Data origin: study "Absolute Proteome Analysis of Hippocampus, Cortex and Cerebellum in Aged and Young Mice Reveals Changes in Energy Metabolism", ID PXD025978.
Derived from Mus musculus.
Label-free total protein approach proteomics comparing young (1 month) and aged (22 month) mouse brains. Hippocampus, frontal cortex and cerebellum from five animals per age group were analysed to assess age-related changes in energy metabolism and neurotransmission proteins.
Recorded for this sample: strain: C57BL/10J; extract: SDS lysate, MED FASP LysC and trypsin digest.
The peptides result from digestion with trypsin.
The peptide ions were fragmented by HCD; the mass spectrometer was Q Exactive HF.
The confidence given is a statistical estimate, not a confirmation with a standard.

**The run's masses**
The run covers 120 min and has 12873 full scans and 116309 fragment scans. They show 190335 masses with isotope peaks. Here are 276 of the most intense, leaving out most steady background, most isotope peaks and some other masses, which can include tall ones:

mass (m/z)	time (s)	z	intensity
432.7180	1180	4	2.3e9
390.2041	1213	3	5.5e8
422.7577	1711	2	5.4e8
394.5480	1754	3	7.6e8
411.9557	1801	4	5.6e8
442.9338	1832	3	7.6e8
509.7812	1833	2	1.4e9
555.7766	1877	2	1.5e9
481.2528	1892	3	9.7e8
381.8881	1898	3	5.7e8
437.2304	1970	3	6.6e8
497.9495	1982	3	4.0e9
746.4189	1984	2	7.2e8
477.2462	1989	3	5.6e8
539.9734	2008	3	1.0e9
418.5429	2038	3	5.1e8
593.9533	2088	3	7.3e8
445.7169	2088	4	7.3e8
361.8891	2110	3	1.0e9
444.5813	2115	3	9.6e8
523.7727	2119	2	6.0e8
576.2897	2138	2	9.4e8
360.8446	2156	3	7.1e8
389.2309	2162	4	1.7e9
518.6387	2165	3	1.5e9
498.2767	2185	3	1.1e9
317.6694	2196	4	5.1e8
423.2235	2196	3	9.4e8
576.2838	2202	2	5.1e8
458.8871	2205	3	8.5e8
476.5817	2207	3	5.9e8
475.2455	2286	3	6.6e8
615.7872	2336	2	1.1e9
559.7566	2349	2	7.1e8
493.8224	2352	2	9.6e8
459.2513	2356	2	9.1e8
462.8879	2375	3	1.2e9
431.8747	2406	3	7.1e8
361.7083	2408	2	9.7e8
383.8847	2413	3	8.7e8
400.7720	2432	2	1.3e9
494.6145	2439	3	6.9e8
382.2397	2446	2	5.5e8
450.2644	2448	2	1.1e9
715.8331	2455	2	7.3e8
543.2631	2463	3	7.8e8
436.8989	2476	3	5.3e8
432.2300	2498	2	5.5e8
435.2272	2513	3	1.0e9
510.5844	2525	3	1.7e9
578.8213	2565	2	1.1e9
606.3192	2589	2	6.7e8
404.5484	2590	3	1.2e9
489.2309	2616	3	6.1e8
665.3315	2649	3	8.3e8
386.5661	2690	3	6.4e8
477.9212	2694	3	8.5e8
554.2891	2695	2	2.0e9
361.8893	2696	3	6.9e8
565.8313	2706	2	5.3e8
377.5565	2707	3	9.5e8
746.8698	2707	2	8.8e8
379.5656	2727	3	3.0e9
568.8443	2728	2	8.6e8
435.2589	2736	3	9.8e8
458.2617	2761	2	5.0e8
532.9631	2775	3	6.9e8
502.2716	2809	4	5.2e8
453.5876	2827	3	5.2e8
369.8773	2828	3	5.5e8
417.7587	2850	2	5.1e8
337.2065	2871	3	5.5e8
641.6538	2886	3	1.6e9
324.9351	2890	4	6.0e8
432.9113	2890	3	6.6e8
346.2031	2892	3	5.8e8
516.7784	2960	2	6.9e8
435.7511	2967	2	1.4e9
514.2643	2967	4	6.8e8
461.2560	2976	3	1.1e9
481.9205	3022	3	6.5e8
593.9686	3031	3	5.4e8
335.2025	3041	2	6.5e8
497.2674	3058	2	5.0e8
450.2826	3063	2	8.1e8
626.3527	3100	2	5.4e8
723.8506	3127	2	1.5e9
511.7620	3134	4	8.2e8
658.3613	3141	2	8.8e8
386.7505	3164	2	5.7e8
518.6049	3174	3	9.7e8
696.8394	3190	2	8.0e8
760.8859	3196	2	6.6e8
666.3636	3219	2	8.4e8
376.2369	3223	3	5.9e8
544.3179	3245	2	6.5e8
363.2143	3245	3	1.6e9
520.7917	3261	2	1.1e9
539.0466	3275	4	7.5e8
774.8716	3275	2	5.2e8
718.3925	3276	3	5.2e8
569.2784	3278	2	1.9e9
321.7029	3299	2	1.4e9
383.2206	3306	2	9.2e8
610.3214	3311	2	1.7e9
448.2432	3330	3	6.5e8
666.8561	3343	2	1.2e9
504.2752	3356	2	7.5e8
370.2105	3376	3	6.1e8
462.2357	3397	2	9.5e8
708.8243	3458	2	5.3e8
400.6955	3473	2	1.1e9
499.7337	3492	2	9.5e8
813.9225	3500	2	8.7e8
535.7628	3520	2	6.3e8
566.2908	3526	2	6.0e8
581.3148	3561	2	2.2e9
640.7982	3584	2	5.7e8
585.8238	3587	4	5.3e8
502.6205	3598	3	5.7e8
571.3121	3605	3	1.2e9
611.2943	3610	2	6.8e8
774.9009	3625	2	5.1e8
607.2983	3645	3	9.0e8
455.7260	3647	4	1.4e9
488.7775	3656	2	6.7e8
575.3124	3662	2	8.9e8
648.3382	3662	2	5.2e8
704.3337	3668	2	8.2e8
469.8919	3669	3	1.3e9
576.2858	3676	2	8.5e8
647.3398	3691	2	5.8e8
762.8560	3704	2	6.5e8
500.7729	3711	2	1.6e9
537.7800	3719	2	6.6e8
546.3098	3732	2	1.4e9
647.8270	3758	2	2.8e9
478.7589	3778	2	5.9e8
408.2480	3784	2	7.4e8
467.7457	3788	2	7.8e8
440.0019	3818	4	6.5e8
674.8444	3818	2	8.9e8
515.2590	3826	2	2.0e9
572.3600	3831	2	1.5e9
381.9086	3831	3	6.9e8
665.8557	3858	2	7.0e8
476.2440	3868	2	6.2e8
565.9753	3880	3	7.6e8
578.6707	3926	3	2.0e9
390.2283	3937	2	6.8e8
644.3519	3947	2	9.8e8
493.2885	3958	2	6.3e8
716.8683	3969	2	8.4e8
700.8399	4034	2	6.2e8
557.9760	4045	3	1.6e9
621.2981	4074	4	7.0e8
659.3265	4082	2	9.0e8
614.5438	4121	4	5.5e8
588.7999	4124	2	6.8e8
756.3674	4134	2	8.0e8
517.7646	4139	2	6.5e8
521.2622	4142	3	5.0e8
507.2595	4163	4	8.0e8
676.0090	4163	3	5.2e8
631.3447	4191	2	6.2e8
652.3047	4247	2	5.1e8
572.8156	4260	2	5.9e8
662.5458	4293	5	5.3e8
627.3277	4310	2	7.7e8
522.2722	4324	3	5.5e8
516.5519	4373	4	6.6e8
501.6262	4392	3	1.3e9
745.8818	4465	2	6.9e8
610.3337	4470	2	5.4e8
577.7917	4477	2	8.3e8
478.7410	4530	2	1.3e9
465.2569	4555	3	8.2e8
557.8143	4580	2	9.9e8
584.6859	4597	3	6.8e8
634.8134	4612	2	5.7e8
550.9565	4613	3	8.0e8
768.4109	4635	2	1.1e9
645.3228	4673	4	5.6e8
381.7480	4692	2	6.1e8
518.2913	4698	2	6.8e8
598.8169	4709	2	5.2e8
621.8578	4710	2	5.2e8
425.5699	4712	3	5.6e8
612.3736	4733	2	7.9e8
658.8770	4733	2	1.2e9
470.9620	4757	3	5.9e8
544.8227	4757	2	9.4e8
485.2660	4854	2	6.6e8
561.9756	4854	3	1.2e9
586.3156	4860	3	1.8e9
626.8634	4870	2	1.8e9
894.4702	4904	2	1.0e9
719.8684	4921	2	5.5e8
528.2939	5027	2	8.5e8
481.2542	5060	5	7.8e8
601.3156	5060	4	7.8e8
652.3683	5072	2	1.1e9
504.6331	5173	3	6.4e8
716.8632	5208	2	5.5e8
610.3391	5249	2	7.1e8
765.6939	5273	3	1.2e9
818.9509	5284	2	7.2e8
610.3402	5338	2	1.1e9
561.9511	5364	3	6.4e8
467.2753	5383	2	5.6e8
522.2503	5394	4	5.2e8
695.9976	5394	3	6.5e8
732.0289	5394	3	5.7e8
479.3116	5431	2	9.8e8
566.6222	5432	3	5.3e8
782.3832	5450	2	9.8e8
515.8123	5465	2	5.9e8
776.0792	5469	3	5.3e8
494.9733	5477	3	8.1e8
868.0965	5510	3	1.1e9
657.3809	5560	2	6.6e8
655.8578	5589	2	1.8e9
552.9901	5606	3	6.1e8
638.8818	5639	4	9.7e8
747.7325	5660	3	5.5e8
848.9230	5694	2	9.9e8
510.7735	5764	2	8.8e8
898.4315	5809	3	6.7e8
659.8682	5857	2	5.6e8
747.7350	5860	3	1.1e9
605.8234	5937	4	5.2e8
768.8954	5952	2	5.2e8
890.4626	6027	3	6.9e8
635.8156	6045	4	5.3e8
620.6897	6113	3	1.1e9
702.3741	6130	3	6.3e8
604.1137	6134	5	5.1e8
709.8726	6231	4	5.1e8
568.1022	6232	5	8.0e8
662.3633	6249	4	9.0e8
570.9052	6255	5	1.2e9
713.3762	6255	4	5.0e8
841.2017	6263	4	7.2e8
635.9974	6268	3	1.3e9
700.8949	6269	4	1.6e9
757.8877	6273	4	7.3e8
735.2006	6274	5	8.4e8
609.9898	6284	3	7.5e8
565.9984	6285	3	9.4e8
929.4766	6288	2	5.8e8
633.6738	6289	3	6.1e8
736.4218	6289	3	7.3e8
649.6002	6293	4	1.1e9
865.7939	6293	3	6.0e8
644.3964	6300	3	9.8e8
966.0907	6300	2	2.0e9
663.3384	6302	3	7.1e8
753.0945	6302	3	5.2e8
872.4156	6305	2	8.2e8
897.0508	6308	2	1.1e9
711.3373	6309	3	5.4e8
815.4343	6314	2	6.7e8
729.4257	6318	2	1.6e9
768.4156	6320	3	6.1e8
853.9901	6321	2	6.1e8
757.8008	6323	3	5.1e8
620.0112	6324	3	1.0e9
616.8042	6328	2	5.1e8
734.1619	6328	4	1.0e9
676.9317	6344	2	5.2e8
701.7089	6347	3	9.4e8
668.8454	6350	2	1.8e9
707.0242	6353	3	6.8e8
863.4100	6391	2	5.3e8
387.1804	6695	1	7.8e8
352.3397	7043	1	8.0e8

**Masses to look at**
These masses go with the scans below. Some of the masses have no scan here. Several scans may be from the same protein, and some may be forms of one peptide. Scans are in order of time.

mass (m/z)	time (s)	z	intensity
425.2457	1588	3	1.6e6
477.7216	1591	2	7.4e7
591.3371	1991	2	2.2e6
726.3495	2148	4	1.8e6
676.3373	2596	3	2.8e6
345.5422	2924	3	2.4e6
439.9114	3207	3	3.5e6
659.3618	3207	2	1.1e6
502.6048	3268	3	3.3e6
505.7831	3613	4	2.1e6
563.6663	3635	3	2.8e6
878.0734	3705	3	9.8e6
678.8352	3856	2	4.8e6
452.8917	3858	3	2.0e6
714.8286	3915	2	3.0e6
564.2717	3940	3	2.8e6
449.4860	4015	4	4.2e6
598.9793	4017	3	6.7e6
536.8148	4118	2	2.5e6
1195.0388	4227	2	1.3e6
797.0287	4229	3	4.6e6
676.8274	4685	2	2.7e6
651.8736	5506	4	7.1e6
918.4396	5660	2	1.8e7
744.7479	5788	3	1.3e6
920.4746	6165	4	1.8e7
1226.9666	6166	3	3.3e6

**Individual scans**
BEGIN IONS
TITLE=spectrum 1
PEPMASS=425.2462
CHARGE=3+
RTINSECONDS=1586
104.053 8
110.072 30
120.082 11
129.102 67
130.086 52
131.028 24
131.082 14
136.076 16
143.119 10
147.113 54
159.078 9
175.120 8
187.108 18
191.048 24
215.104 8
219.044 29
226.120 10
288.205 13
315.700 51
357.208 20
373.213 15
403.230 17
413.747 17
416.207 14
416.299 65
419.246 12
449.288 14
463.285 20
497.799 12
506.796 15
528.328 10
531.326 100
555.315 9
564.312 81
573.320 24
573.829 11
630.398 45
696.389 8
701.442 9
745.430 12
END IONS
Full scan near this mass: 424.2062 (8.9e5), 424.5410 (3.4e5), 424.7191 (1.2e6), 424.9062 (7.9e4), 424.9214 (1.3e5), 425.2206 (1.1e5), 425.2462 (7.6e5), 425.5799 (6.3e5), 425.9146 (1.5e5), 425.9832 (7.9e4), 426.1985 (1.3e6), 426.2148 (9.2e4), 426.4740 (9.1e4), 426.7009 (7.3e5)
Shortlist:
* RIRASELVSDK (0.90)
Peak annotations: 147.113 [y1], 373.213 [y10+++], 357.208 [b6++], 413.747 [b7++], 463.285 [b8++], 506.796 [b9++], 564.312 [b10++], 129.102 [y1-H2O], 130.086 [y1-NH3], 416.207 [y8-NH3++], 696.389 [b6-NH3], 497.799 [b9-H2O++], 555.315 [b10-H2O++], 419.246 [parent-H2O+++]

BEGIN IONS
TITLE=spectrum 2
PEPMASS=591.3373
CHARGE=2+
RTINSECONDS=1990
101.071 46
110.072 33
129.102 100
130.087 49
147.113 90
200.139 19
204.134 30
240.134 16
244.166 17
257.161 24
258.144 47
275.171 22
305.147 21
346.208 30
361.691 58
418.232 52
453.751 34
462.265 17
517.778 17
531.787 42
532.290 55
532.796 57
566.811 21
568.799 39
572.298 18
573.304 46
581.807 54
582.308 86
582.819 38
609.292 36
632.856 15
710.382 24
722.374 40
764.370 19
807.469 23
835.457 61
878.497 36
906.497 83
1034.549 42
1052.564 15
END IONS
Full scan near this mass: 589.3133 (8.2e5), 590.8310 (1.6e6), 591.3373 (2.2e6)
Shortlist:
* RWHELLAQK with an M+1 precursor (0.99)
Peak annotations: 147.113 [y1], 275.171 [y2], 346.208 [y3], 609.292 [b4], 305.147 [b4++], 722.374 [b5], 361.691 [b5++], 835.457 [b6], 418.232 [b6++], 906.497 [b7], 453.751 [b7++], 1034.549 [b8], 517.778 [b8++], 129.102 [y1-H2O], 130.087 [y1-NH3], 257.161 [y2-H2O], 258.144 [y2-NH3], 878.497 [a7], 101.071 [Imm-Q], 110.072 [Imm-H]

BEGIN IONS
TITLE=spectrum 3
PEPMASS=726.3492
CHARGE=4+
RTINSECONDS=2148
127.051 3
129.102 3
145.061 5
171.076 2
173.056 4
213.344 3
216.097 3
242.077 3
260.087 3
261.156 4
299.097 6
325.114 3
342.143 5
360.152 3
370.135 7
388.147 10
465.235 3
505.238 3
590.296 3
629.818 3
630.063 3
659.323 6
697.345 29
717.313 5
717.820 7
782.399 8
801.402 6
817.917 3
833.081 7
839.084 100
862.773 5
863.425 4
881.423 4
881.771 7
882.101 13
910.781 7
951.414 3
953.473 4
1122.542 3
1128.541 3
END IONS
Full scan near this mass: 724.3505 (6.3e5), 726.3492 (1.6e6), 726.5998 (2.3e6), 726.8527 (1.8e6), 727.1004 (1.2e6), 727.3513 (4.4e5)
Shortlist:
* GDSGAP(ox)GERGPP(ox)GTAGIP(ox)GARGGAGPP(ox)GPEGGK (0.25)
* none of these (0.75)
Peak annotations: 261.156 [y3], 697.345 [y16++], 465.235 [y16+++], 782.399 [y18++], 817.917 [y19++], 953.473 [y22++], 801.402 [y27+++], 839.084 [y28+++], 862.773 [y29+++], 881.771 [y30+++], 910.781 [y31+++], 173.056 [b2], 260.087 [b3], 388.147 [b5], 881.423 [b30+++], 129.102 [y1-H2O], 242.077 [b3-H2O], 299.097 [b4-H2O], 370.135 [b5-H2O], 145.061 [a2], 360.152 [a5], 171.076 [int P(ox)G], 216.097 [int SGA], 882.101 [y30+++ isotope]

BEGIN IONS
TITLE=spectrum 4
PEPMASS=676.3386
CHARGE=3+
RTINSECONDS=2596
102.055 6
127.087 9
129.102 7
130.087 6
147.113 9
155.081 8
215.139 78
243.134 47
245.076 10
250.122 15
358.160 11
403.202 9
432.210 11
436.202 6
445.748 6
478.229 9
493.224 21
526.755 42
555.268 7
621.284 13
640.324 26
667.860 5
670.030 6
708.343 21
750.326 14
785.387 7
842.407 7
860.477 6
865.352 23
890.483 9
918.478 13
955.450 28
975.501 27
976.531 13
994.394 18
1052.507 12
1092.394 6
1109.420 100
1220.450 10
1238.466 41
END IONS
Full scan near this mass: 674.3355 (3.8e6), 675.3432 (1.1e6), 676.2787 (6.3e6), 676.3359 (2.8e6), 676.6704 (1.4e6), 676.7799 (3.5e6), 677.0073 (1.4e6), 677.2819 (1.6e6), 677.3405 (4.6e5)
Shortlist:
* DGPRGPAGPIGPP(ox)GPAGQP(ox)GDK (0.40)
* none of these (0.60)
Peak annotations: 147.113 [y1], 432.210 [y4], 785.387 [y8], 842.407 [y9], 955.450 [y10], 478.229 [y10++], 1052.507 [y11], 526.755 [y11++], 555.268 [y12++], 708.343 [b8], 403.202 [b9++], 918.478 [b10], 975.501 [b11], 129.102 [y1-H2O], 130.087 [y1-NH3], 890.483 [a10]

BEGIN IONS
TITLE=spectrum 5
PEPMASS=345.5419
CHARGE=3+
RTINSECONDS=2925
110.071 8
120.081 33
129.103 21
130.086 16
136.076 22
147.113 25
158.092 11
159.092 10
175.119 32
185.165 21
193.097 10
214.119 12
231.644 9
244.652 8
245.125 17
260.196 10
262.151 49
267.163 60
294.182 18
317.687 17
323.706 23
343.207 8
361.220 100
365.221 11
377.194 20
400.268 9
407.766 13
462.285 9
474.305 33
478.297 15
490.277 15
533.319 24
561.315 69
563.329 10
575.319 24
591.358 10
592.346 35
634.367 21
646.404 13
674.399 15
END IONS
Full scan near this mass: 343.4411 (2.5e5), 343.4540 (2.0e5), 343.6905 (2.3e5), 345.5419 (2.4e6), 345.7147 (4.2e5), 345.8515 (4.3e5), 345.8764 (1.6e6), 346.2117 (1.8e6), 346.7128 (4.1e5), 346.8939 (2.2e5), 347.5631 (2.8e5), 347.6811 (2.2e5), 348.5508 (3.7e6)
Shortlist:
* GYRLAIVSR (0.99)
Peak annotations: 175.119 [y1], 262.151 [y2], 361.220 [y3], 474.305 [y4], 407.766 [y7++], 377.194 [b3], 490.277 [b4], 561.315 [b5], 674.399 [b6], 158.092 [y1-NH3], 245.125 [y2-NH3], 343.207 [y3-H2O], 193.097 [a2], 462.285 [a4], 533.319 [a5], 646.404 [a6], 136.076 [Imm-Y]

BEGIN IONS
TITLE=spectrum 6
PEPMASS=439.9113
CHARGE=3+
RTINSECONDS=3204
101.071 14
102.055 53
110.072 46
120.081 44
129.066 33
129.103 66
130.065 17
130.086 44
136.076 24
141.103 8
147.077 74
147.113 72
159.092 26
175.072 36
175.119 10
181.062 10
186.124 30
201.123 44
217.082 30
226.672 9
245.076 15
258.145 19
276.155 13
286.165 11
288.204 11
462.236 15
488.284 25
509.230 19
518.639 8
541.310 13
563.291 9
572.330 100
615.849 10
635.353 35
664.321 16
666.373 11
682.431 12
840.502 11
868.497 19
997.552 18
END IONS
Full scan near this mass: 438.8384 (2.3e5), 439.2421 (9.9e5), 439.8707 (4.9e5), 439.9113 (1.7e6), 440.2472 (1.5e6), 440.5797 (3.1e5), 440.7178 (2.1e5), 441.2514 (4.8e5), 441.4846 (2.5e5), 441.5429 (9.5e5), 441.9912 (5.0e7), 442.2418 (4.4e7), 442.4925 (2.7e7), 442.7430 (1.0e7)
Shortlist:
* SSPRLITTWEK (0.99)
Peak annotations: 147.113 [y1], 276.155 [y2], 462.236 [y3], 572.330 [y9++], 615.849 [y10++], 175.072 [b2], 541.310 [b5], 129.103 [y1-H2O], 130.086 [y1-NH3], 258.145 [y2-H2O], 147.077 [a2], 102.055 [Imm-E], 159.092 [Imm-W]

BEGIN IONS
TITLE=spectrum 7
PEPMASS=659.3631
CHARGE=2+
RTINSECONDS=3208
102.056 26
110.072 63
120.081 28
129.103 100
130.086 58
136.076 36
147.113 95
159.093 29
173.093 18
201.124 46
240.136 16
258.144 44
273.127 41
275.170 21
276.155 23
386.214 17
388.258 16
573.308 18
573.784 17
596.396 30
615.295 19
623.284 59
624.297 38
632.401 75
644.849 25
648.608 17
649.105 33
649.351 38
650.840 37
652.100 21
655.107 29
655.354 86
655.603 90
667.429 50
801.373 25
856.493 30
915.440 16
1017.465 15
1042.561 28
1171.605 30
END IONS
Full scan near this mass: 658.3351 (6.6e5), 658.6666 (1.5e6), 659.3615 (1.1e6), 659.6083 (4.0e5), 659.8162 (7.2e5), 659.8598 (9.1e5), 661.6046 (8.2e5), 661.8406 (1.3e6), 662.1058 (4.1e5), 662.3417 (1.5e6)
Shortlist:
* SSPRLITTWEK (0.90)
Peak annotations: 147.113 [y1], 276.155 [y2], 856.493 [b8], 1042.561 [b9], 1171.605 [b10], 129.103 [y1-H2O], 130.086 [y1-NH3], 258.144 [y2-H2O], 650.840 [parent-NH3++], 102.056 [Imm-E], 159.093 [Imm-W]

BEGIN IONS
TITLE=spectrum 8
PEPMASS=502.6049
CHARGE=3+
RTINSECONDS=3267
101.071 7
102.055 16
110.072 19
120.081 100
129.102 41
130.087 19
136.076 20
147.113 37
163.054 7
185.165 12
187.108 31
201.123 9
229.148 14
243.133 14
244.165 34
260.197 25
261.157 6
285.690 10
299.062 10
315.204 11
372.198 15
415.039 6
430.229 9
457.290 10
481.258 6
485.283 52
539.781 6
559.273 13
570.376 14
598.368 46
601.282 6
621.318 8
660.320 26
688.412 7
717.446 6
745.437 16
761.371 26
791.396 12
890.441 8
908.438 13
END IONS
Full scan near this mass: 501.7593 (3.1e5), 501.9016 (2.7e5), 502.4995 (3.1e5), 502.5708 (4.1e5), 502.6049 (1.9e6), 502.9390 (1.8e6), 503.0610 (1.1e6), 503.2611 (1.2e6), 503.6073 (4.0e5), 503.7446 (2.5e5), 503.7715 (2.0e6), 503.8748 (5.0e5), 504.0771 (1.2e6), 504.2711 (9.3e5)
Shortlist:
* SRQLLFTTEDAPK (0.99)
Peak annotations: 147.113 [y1], 244.165 [y2], 315.204 [y3], 430.229 [y4], 559.273 [y5], 660.320 [y6], 761.371 [y7], 908.438 [y8], 372.198 [b3], 485.283 [b4], 598.368 [b5], 745.437 [b6], 129.102 [y1-H2O], 130.087 [y1-NH3], 457.290 [a4], 570.376 [a5], 717.446 [a6], 101.071 [Imm-Q], 102.055 [Imm-E], 120.081 [Imm-F]

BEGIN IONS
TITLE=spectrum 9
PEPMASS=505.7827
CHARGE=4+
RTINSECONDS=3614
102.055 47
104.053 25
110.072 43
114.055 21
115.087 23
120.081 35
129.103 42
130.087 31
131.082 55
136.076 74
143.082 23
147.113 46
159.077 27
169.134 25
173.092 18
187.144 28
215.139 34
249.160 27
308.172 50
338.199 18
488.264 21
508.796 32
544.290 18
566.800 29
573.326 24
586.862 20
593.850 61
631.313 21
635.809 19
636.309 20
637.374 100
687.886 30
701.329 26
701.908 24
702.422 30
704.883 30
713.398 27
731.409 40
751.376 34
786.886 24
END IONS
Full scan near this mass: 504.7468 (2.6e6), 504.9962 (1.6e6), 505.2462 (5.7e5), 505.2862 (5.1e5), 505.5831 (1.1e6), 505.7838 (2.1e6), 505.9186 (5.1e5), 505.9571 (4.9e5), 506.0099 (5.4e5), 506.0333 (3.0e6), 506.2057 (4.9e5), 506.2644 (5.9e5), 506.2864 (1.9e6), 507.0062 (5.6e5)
Shortlist:
* LTSGSLSTSGILLDSERRK (0.90)
Peak annotations: 147.113 [y1], 338.199 [y5++], 508.796 [y8++], 593.850 [y10++], 687.886 [y12++], 731.409 [y13++], 215.139 [b2], 129.103 [y1-H2O], 130.087 [y1-NH3], 187.144 [a2], 102.055 [Imm-E]

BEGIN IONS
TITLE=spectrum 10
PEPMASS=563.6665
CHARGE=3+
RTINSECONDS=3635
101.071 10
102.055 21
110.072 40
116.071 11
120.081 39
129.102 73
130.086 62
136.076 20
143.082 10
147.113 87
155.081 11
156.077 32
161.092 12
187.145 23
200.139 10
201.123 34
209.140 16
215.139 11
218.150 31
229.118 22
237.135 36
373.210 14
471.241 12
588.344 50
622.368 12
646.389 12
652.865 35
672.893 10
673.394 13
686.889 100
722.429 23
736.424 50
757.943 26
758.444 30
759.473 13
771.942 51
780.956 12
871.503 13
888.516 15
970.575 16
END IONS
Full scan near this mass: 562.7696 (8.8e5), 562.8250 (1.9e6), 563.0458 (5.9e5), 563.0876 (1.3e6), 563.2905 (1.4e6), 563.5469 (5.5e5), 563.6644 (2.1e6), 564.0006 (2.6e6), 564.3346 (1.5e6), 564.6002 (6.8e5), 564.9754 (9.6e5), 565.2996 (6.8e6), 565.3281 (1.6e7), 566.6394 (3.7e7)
Shortlist:
* GYRLAIVSRNLEVAK (0.90)
Peak annotations: 147.113 [y1], 218.150 [y2], 673.394 [y6], 622.368 [b11++], 686.889 [b12++], 736.424 [b13++], 771.942 [b14++], 129.102 [y1-H2O], 130.086 [y1-NH3], 200.139 [y2-H2O], 201.123 [y2-NH3], 229.118 [int EV], 102.055 [Imm-E], 136.076 [Imm-Y]

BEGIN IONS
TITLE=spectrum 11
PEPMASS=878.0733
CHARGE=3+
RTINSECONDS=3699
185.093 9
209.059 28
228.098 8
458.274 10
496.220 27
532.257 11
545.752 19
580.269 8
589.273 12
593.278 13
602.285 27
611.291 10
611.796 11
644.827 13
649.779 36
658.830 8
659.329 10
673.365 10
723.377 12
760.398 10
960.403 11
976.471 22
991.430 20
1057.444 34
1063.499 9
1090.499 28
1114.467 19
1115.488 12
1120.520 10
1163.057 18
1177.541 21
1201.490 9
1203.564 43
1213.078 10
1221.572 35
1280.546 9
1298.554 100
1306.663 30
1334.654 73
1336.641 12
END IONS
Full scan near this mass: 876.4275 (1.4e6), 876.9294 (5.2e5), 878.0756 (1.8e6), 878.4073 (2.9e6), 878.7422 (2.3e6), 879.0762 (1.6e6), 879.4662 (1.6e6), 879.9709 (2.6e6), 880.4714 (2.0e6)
Shortlist:
* SRTLSQSSESGTLPSGPPGHTMEVSC (0.99)
Peak annotations: 209.059 [y2], 960.403 [y9], 1057.444 [y10], 1114.467 [y11], 1201.490 [y12], 1298.554 [y13], 649.779 [y13++], 458.274 [b4], 673.365 [b6], 760.398 [b7], 976.471 [b9], 1063.499 [b10], 532.257 [b10++], 1120.520 [b11], 1221.572 [b12], 611.291 [b12++], 1334.654 [b13], 1163.057 [b23++], 1280.546 [y13-H2O], 1203.564 [b12-H2O], 602.285 [b12-H2O++], 658.830 [b13-H2O++], 1306.663 [a13], 185.093 [int PS], 611.796 [b12++ isotope], 659.329 [b13-H2O++ isotope]

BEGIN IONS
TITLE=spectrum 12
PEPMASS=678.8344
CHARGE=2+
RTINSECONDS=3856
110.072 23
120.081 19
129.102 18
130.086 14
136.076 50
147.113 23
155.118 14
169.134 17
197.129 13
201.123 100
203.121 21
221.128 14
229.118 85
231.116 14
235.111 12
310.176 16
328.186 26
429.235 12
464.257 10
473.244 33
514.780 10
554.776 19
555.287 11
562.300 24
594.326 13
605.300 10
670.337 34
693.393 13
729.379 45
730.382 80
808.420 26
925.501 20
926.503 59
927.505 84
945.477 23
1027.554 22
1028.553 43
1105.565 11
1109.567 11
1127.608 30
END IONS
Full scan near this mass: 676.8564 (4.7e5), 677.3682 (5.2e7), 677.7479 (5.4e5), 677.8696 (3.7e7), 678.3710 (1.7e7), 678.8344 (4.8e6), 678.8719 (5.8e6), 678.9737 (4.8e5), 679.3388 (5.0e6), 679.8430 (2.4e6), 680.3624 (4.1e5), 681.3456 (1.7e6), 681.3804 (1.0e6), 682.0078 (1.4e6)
Shortlist:
* FTYHDVGLNYK (0.99)
Peak annotations: 147.113 [y1], 310.176 [y2], 594.326 [y5], 693.393 [y6], 808.420 [y7], 945.477 [y8], 473.244 [y8++], 554.776 [y9++], 605.300 [y10++], 129.102 [y1-H2O], 130.086 [y1-NH3], 231.116 [b2-H2O], 221.128 [a2], 110.072 [Imm-H], 120.081 [Imm-F], 136.076 [Imm-Y]

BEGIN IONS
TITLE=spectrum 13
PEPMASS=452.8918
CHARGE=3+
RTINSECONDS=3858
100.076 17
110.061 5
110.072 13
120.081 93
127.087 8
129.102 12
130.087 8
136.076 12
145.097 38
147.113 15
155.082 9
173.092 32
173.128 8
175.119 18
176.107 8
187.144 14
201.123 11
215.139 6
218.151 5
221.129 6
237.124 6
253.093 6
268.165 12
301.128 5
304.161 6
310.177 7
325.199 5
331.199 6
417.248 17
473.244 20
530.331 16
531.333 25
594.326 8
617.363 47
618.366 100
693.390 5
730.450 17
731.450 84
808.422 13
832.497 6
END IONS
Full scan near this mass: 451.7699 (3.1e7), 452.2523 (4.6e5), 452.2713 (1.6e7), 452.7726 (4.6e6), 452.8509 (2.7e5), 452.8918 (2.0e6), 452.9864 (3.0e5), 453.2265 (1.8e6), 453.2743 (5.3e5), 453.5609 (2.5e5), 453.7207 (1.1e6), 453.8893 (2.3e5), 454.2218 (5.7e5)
The same neutral mass as scan 12, at another charge and at about the same time. Shared peaks include that scan's y1, y2, y5, y6, y7 and y8++.
Shortlist:
* FTYHDVGLNYK (0.98)
Peak annotations: 147.113 [y1], 310.177 [y2], 594.326 [y5], 693.390 [y6], 808.422 [y7], 473.244 [y8++], 129.102 [y1-H2O], 130.087 [y1-NH3], 221.129 [a2], 110.072 [Imm-H], 120.081 [Imm-F], 136.076 [Imm-Y]

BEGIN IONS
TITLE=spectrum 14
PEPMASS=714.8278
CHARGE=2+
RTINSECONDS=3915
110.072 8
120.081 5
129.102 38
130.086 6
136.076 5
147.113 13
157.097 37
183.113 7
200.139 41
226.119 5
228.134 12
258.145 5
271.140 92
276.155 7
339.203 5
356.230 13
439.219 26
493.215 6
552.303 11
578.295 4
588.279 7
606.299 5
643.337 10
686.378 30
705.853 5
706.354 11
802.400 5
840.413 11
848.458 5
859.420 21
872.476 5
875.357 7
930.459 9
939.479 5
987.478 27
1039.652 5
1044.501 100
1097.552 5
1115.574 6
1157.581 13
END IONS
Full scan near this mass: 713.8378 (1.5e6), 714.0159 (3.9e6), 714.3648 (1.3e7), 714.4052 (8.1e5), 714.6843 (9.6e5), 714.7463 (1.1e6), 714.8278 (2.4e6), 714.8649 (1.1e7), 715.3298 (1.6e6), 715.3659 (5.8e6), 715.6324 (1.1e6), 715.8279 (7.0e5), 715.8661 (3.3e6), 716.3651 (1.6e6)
Shortlist:
* DSEGTVSFLSDSGK (0.90)
Peak annotations: 147.113 [y1], 606.299 [y6], 840.413 [y8], 939.479 [y9], 1097.552 [y11], 129.102 [y1-H2O], 130.086 [y1-NH3], 120.081 [Imm-F]

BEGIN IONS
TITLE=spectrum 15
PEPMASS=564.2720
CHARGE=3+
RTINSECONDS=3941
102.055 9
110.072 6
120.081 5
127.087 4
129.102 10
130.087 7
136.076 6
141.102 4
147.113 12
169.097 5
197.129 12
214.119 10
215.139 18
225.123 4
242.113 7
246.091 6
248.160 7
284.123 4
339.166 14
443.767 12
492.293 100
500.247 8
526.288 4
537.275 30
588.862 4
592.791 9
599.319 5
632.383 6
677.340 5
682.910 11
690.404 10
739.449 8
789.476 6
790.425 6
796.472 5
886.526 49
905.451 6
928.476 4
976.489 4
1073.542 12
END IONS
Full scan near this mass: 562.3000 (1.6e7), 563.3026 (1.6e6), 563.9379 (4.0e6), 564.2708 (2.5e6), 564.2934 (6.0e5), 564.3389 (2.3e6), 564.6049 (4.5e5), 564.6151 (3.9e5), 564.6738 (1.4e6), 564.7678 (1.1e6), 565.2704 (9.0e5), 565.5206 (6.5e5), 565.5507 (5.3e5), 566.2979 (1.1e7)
Shortlist:
* ELNMEPADLMNREK with an M+1 precursor (0.90)
Peak annotations: 147.113 [y1], 677.340 [y5], 790.425 [y6], 905.451 [y7], 976.489 [y8], 1073.542 [y9], 537.275 [y9++], 129.102 [y1-H2O], 130.087 [y1-NH3], 592.791 [y10-H2O++], 225.123 [b2-H2O], 339.166 [b3-H2O], 102.055 [a1], 215.139 [a2], 284.123 [int PAD]

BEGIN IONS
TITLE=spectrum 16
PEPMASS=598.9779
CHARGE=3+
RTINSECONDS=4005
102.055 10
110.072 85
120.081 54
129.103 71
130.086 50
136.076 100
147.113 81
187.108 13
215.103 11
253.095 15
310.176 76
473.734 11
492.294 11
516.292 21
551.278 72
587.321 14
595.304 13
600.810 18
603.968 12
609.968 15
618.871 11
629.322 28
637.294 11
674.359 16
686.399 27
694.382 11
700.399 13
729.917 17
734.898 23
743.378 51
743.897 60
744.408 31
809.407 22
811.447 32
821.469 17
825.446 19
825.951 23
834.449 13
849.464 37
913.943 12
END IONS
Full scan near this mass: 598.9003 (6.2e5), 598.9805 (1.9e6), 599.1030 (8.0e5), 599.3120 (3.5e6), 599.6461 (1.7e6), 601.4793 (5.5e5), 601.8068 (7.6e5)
Shortlist:
* RPAIFTYHDVGLN(deam)YK (0.98)
Peak annotations: 147.113 [y1], 310.176 [y2], 595.304 [y5], 694.382 [y6], 809.407 [y7], 473.734 [y8++], 686.399 [b6], 849.464 [b7], 551.278 [b9++], 600.810 [b10++], 629.322 [b11++], 743.378 [b13++], 129.103 [y1-H2O], 130.086 [y1-NH3], 821.469 [a7], 187.108 [int DV-CO], 215.103 [int DV], 253.095 [int HD], 110.072 [Imm-H], 120.081 [Imm-F], 136.076 [Imm-Y]

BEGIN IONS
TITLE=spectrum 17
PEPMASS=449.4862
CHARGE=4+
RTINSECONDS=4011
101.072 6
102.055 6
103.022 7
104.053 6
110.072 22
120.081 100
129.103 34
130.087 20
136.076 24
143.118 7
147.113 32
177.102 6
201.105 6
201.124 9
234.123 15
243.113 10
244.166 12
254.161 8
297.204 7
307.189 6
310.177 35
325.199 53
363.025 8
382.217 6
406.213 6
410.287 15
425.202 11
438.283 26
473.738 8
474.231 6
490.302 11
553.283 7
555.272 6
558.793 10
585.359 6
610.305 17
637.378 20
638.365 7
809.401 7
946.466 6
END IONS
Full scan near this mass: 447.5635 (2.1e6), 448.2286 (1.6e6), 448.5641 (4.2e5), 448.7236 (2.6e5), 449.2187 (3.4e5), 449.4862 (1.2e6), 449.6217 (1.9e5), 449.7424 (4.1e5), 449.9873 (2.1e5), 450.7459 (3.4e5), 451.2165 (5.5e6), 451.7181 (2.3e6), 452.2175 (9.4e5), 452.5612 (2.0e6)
Same neutral mass as scan 16, in a different charge state and at about the same time. Shared peaks include that scan's y1, y2, y7 and y8++.
Shortlist:
* RPAIFTYHDVGLN(deam)YK (0.99)
Peak annotations: 147.113 [y1], 310.177 [y2], 425.202 [y3], 809.401 [y7], 946.466 [y8], 473.738 [y8++], 555.272 [y9++], 254.161 [b2], 325.199 [b3], 438.283 [b4], 129.103 [y1-H2O], 130.087 [y1-NH3], 307.189 [b3-H2O], 297.204 [a3], 410.287 [a4], 110.072 [Imm-H], 120.081 [Imm-F], 136.076 [Imm-Y]

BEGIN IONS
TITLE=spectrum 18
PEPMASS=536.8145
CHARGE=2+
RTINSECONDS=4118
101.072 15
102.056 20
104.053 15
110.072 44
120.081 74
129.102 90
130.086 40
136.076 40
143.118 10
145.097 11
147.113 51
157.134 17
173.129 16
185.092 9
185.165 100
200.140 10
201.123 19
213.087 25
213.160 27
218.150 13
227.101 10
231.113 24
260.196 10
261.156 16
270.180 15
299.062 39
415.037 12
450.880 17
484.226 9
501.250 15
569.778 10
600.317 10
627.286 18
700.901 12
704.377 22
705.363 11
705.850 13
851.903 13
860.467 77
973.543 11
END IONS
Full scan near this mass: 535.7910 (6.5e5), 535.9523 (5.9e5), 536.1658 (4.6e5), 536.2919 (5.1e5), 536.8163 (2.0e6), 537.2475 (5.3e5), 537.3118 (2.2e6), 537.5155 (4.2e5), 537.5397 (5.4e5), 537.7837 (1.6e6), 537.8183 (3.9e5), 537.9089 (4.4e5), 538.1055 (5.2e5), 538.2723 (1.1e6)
Shortlist:
* VIGVCQLVNK (0.99)
Peak annotations: 147.113 [y1], 261.156 [y2], 704.377 [y6], 860.467 [y8], 973.543 [y9], 213.160 [b2], 270.180 [b3], 600.317 [b6], 129.102 [y1-H2O], 130.086 [y1-NH3], 185.165 [a2], 101.072 [Imm-Q]

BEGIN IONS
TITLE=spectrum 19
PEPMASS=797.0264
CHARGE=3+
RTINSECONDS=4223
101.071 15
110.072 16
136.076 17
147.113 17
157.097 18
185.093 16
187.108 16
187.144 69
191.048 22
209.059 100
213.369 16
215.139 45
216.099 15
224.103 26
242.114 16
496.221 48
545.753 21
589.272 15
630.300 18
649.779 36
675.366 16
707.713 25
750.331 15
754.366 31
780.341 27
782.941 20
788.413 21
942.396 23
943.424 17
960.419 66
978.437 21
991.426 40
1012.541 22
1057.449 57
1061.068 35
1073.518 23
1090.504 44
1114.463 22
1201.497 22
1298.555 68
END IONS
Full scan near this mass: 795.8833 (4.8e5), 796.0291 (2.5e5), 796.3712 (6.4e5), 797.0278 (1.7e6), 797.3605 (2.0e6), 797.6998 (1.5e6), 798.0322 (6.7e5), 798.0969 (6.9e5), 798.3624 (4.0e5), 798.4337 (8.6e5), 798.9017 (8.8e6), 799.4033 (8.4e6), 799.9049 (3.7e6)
Against scan 11, the neutral mass is about 243.14 Da lighter. Shared peaks include that scan's y2, y10, y11, y12, y13 and y13++. Shifted by that mass: that scan's b4 to 215.139 (b2 here), b12 to 978.437 (b10 here).
Shortlist:
* TLSQSSESGTLPSGPPGHTMEVSC (0.90)
Peak annotations: 209.059 [y2], 1057.449 [y10], 1114.463 [y11], 1201.497 [y12], 1298.555 [y13], 649.779 [y13++], 215.139 [b2], 978.437 [b10], 191.048 [y2-H2O], 960.419 [b10-H2O], 1073.518 [b11-H2O], 187.144 [a2], 157.097 [int PS-CO], 185.093 [int PS], 187.108 [int VS], 216.099 [int SQ], 224.103 [int PSG-H2O], 242.114 [int PSG], 101.071 [Imm-Q], 110.072 [Imm-H]

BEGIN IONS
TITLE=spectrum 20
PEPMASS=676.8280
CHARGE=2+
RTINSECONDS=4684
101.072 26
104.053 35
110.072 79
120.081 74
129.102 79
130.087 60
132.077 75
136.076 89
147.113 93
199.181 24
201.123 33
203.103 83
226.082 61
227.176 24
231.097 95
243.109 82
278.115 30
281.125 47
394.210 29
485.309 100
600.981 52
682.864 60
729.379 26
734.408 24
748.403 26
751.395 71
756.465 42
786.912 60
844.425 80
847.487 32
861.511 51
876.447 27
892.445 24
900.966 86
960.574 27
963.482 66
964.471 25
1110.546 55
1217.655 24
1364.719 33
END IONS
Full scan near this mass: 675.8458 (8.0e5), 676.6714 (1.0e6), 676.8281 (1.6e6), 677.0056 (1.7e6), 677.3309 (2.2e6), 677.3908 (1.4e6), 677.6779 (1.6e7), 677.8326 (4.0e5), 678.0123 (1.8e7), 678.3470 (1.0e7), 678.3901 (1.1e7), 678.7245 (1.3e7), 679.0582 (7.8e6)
Shortlist:
* NQFSFEDPLQK (0.99)
Peak annotations: 147.113 [y1], 485.309 [y4], 729.379 [y6], 876.447 [y7], 963.482 [y8], 1110.546 [y9], 243.109 [b2], 129.102 [y1-H2O], 130.087 [y1-NH3], 226.082 [b2-NH3], 101.072 [Imm-Q], 120.081 [Imm-F]

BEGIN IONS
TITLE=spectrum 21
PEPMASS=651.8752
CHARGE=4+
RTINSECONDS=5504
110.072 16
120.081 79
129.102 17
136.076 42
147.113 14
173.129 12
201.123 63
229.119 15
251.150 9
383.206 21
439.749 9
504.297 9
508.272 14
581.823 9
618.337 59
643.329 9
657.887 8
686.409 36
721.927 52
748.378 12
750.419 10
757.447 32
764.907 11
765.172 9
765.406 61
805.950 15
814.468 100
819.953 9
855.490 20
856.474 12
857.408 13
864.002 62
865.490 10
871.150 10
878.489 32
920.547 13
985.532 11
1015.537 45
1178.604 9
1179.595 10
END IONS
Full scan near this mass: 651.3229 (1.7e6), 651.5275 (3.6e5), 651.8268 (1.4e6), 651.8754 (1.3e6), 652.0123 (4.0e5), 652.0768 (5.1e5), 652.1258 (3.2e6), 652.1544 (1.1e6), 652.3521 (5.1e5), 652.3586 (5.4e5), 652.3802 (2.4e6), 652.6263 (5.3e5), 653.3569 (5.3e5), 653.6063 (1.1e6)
Shortlist:
* HLGPVNFLVNAAGINRDSLLVRTK (0.90)
Peak annotations: 147.113 [y1], 686.409 [y12++], 721.927 [y13++], 757.447 [y14++], 814.468 [y15++], 864.002 [y16++], 920.547 [y17++], 251.150 [b2], 504.297 [b5], 618.337 [b6], 765.406 [b7], 383.206 [b7++], 878.489 [b8], 439.749 [b8++], 581.823 [b11++], 129.102 [y1-H2O], 805.950 [y15-NH3++], 855.490 [y16-NH3++], 748.378 [b7-NH3], 173.129 [int SL-CO], 201.123 [int SL], 110.072 [Imm-H], 120.081 [Imm-F]

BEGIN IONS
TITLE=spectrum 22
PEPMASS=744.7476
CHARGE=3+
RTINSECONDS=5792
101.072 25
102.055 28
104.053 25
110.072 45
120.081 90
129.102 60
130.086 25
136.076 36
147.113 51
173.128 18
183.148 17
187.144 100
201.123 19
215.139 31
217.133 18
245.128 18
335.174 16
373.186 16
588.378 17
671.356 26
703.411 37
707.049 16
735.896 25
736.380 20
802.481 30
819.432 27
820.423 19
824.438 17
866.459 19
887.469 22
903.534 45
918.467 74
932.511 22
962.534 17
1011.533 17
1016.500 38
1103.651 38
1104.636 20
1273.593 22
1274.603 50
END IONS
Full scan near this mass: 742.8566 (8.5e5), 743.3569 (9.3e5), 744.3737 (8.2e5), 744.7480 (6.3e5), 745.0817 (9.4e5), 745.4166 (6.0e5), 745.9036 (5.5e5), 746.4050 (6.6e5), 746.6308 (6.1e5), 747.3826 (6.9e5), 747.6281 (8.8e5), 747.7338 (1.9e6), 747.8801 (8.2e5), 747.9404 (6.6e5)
Shortlist:
* IPFQVSTNEISLTVDTARLK (0.99)
Peak annotations: 147.113 [y1], 588.378 [y5], 703.411 [y6], 802.481 [y7], 903.534 [y8], 1103.651 [y10], 824.438 [y15++], 1011.533 [y18++], 707.049 [y19+++], 887.469 [b8], 1016.500 [b9], 129.102 [y1-H2O], 130.086 [y1-NH3], 183.148 [a2], 373.186 [int PFQ], 101.072 [Imm-Q], 102.055 [Imm-E], 120.081 [Imm-F]

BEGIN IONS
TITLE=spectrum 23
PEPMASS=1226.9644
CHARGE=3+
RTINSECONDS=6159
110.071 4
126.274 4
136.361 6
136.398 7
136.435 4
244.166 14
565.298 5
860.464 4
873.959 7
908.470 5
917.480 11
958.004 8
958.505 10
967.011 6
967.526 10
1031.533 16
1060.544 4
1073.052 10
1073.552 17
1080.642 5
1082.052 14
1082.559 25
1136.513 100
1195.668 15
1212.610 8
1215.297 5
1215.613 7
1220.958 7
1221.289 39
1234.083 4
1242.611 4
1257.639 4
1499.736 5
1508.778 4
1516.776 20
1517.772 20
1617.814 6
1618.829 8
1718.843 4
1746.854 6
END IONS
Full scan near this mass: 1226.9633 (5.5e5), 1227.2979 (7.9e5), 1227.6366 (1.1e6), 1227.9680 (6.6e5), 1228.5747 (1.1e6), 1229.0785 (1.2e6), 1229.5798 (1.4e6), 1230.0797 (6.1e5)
Shortlist:
* EAELAARILLDQGQTHSVETPYGSVTFTVYGTPK (0.90)
Peak annotations: 244.166 [y2], 565.298 [y5], 1516.776 [y14], 1617.814 [y15], 1746.854 [y16], 1242.611 [y23++], 1618.829 [y30++], 1080.642 [b10], 1195.668 [b11], 873.959 [b16++], 917.480 [b17++], 967.011 [b18++], 1031.533 [b19++], 1082.052 [b20++], 1499.736 [y14-NH3], 1234.083 [y23-NH3++], 908.470 [b17-H2O++], 958.004 [b18-H2O++], 958.505 [b18-NH3++], 1073.052 [b20-H2O++], 1073.552 [b20-NH3++], 1220.958 [parent-H2O+++], 1221.289 [parent-NH3+++], 110.071 [Imm-H], 1082.559 [b20++ isotope], 1517.772 [y14 isotope]

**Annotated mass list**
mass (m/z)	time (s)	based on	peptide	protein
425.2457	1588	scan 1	RIRASELVSDK	Dennd5a
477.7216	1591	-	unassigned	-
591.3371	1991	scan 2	RWHELLAQK with an M+1 precursor	Asah1
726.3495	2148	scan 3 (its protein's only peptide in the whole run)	GDSGAP(ox)GERGPP(ox)GTAGIP(ox)GARGGAGPP(ox)GPEGGK (only a guess)	Col3a1, if the peptide is right (rests on one peptide)
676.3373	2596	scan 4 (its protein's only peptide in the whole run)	DGPRGPAGPIGPP(ox)GPAGQP(ox)GDK (only a guess)	Col3a1, if the peptide is right (rests on one peptide)
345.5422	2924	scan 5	GYRLAIVSR	Cbr4
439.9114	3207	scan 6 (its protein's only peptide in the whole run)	SSPRLITTWEK	Tmem19 (rests on one peptide)
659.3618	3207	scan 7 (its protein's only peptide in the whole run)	SSPRLITTWEK	Tmem19 (rests on one peptide)
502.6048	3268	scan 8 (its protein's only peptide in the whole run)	SRQLLFTTEDAPK	Sfxn4 (rests on one peptide)
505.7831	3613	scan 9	LTSGSLSTSGILLDSERRK	Dennd5a
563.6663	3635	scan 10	GYRLAIVSRNLEVAK	Cbr4
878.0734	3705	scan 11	SRTLSQSSESGTLPSGPPGHTMEVSC	Ndrg2
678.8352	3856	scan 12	FTYHDVGLNYK	Ndrg2
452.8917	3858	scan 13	FTYHDVGLNYK	Ndrg2
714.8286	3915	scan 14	DSEGTVSFLSDSGK	Pde5a
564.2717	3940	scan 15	ELNMEPADLMNREK with an M+1 precursor	Pde5a
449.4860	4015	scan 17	RPAIFTYHDVGLN(deam)YK	Ndrg2
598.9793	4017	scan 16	RPAIFTYHDVGLN(deam)YK	Ndrg2
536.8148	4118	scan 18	VIGVCQLVNK	Pde5a
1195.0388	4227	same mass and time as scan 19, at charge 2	TLSQSSESGTLPSGPPGHTMEVSC	Ndrg2
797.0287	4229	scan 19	TLSQSSESGTLPSGPPGHTMEVSC	Ndrg2
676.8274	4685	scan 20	NQFSFEDPLQK	Pde5a
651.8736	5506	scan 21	HLGPVNFLVNAAGINRDSLLVRTK	Cbr4
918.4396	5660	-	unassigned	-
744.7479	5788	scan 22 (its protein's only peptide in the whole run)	IPFQVSTNEISLTVDTARLK	Senp7 (rests on one peptide)
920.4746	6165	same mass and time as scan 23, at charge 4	EAELAARILLDQGQTHSVETPYGSVTFTVYGTPK	Ndrg2
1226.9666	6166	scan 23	EAELAARILLDQGQTHSVETPYGSVTFTVYGTPK	Ndrg2

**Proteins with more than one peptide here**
- Scans 1 and 9: 2 peptides of DENN domain-containing protein 5A (Dennd5a, Q6PAL8). These scans cover residues 437-447 and 832-850 of its 1287 residues.
- Scans 5, 10 and 21: 3 peptides of 3-oxoacyl-[acyl-carrier-protein] reductase (Cbr4, Q91VT4). These scans cover residues 26-40 and 73-96 of its 236 residues.
- Scans 11, 12, 13, 16, 17, 19 and 23: 5 peptides of Protein NDRG2 (Ndrg2, Q9QYG0). These scans cover residues 26-59, 62-76 and 346-371 of its 371 residues.
- Scans 14, 15, 18 and 20: 4 peptides of cGMP-specific 3',5'-cyclic phosphodiesterase (Pde5a, Q8CG03). These scans cover residues 107-120, 454-463, 732-742 and 786-799 of its 865 residues.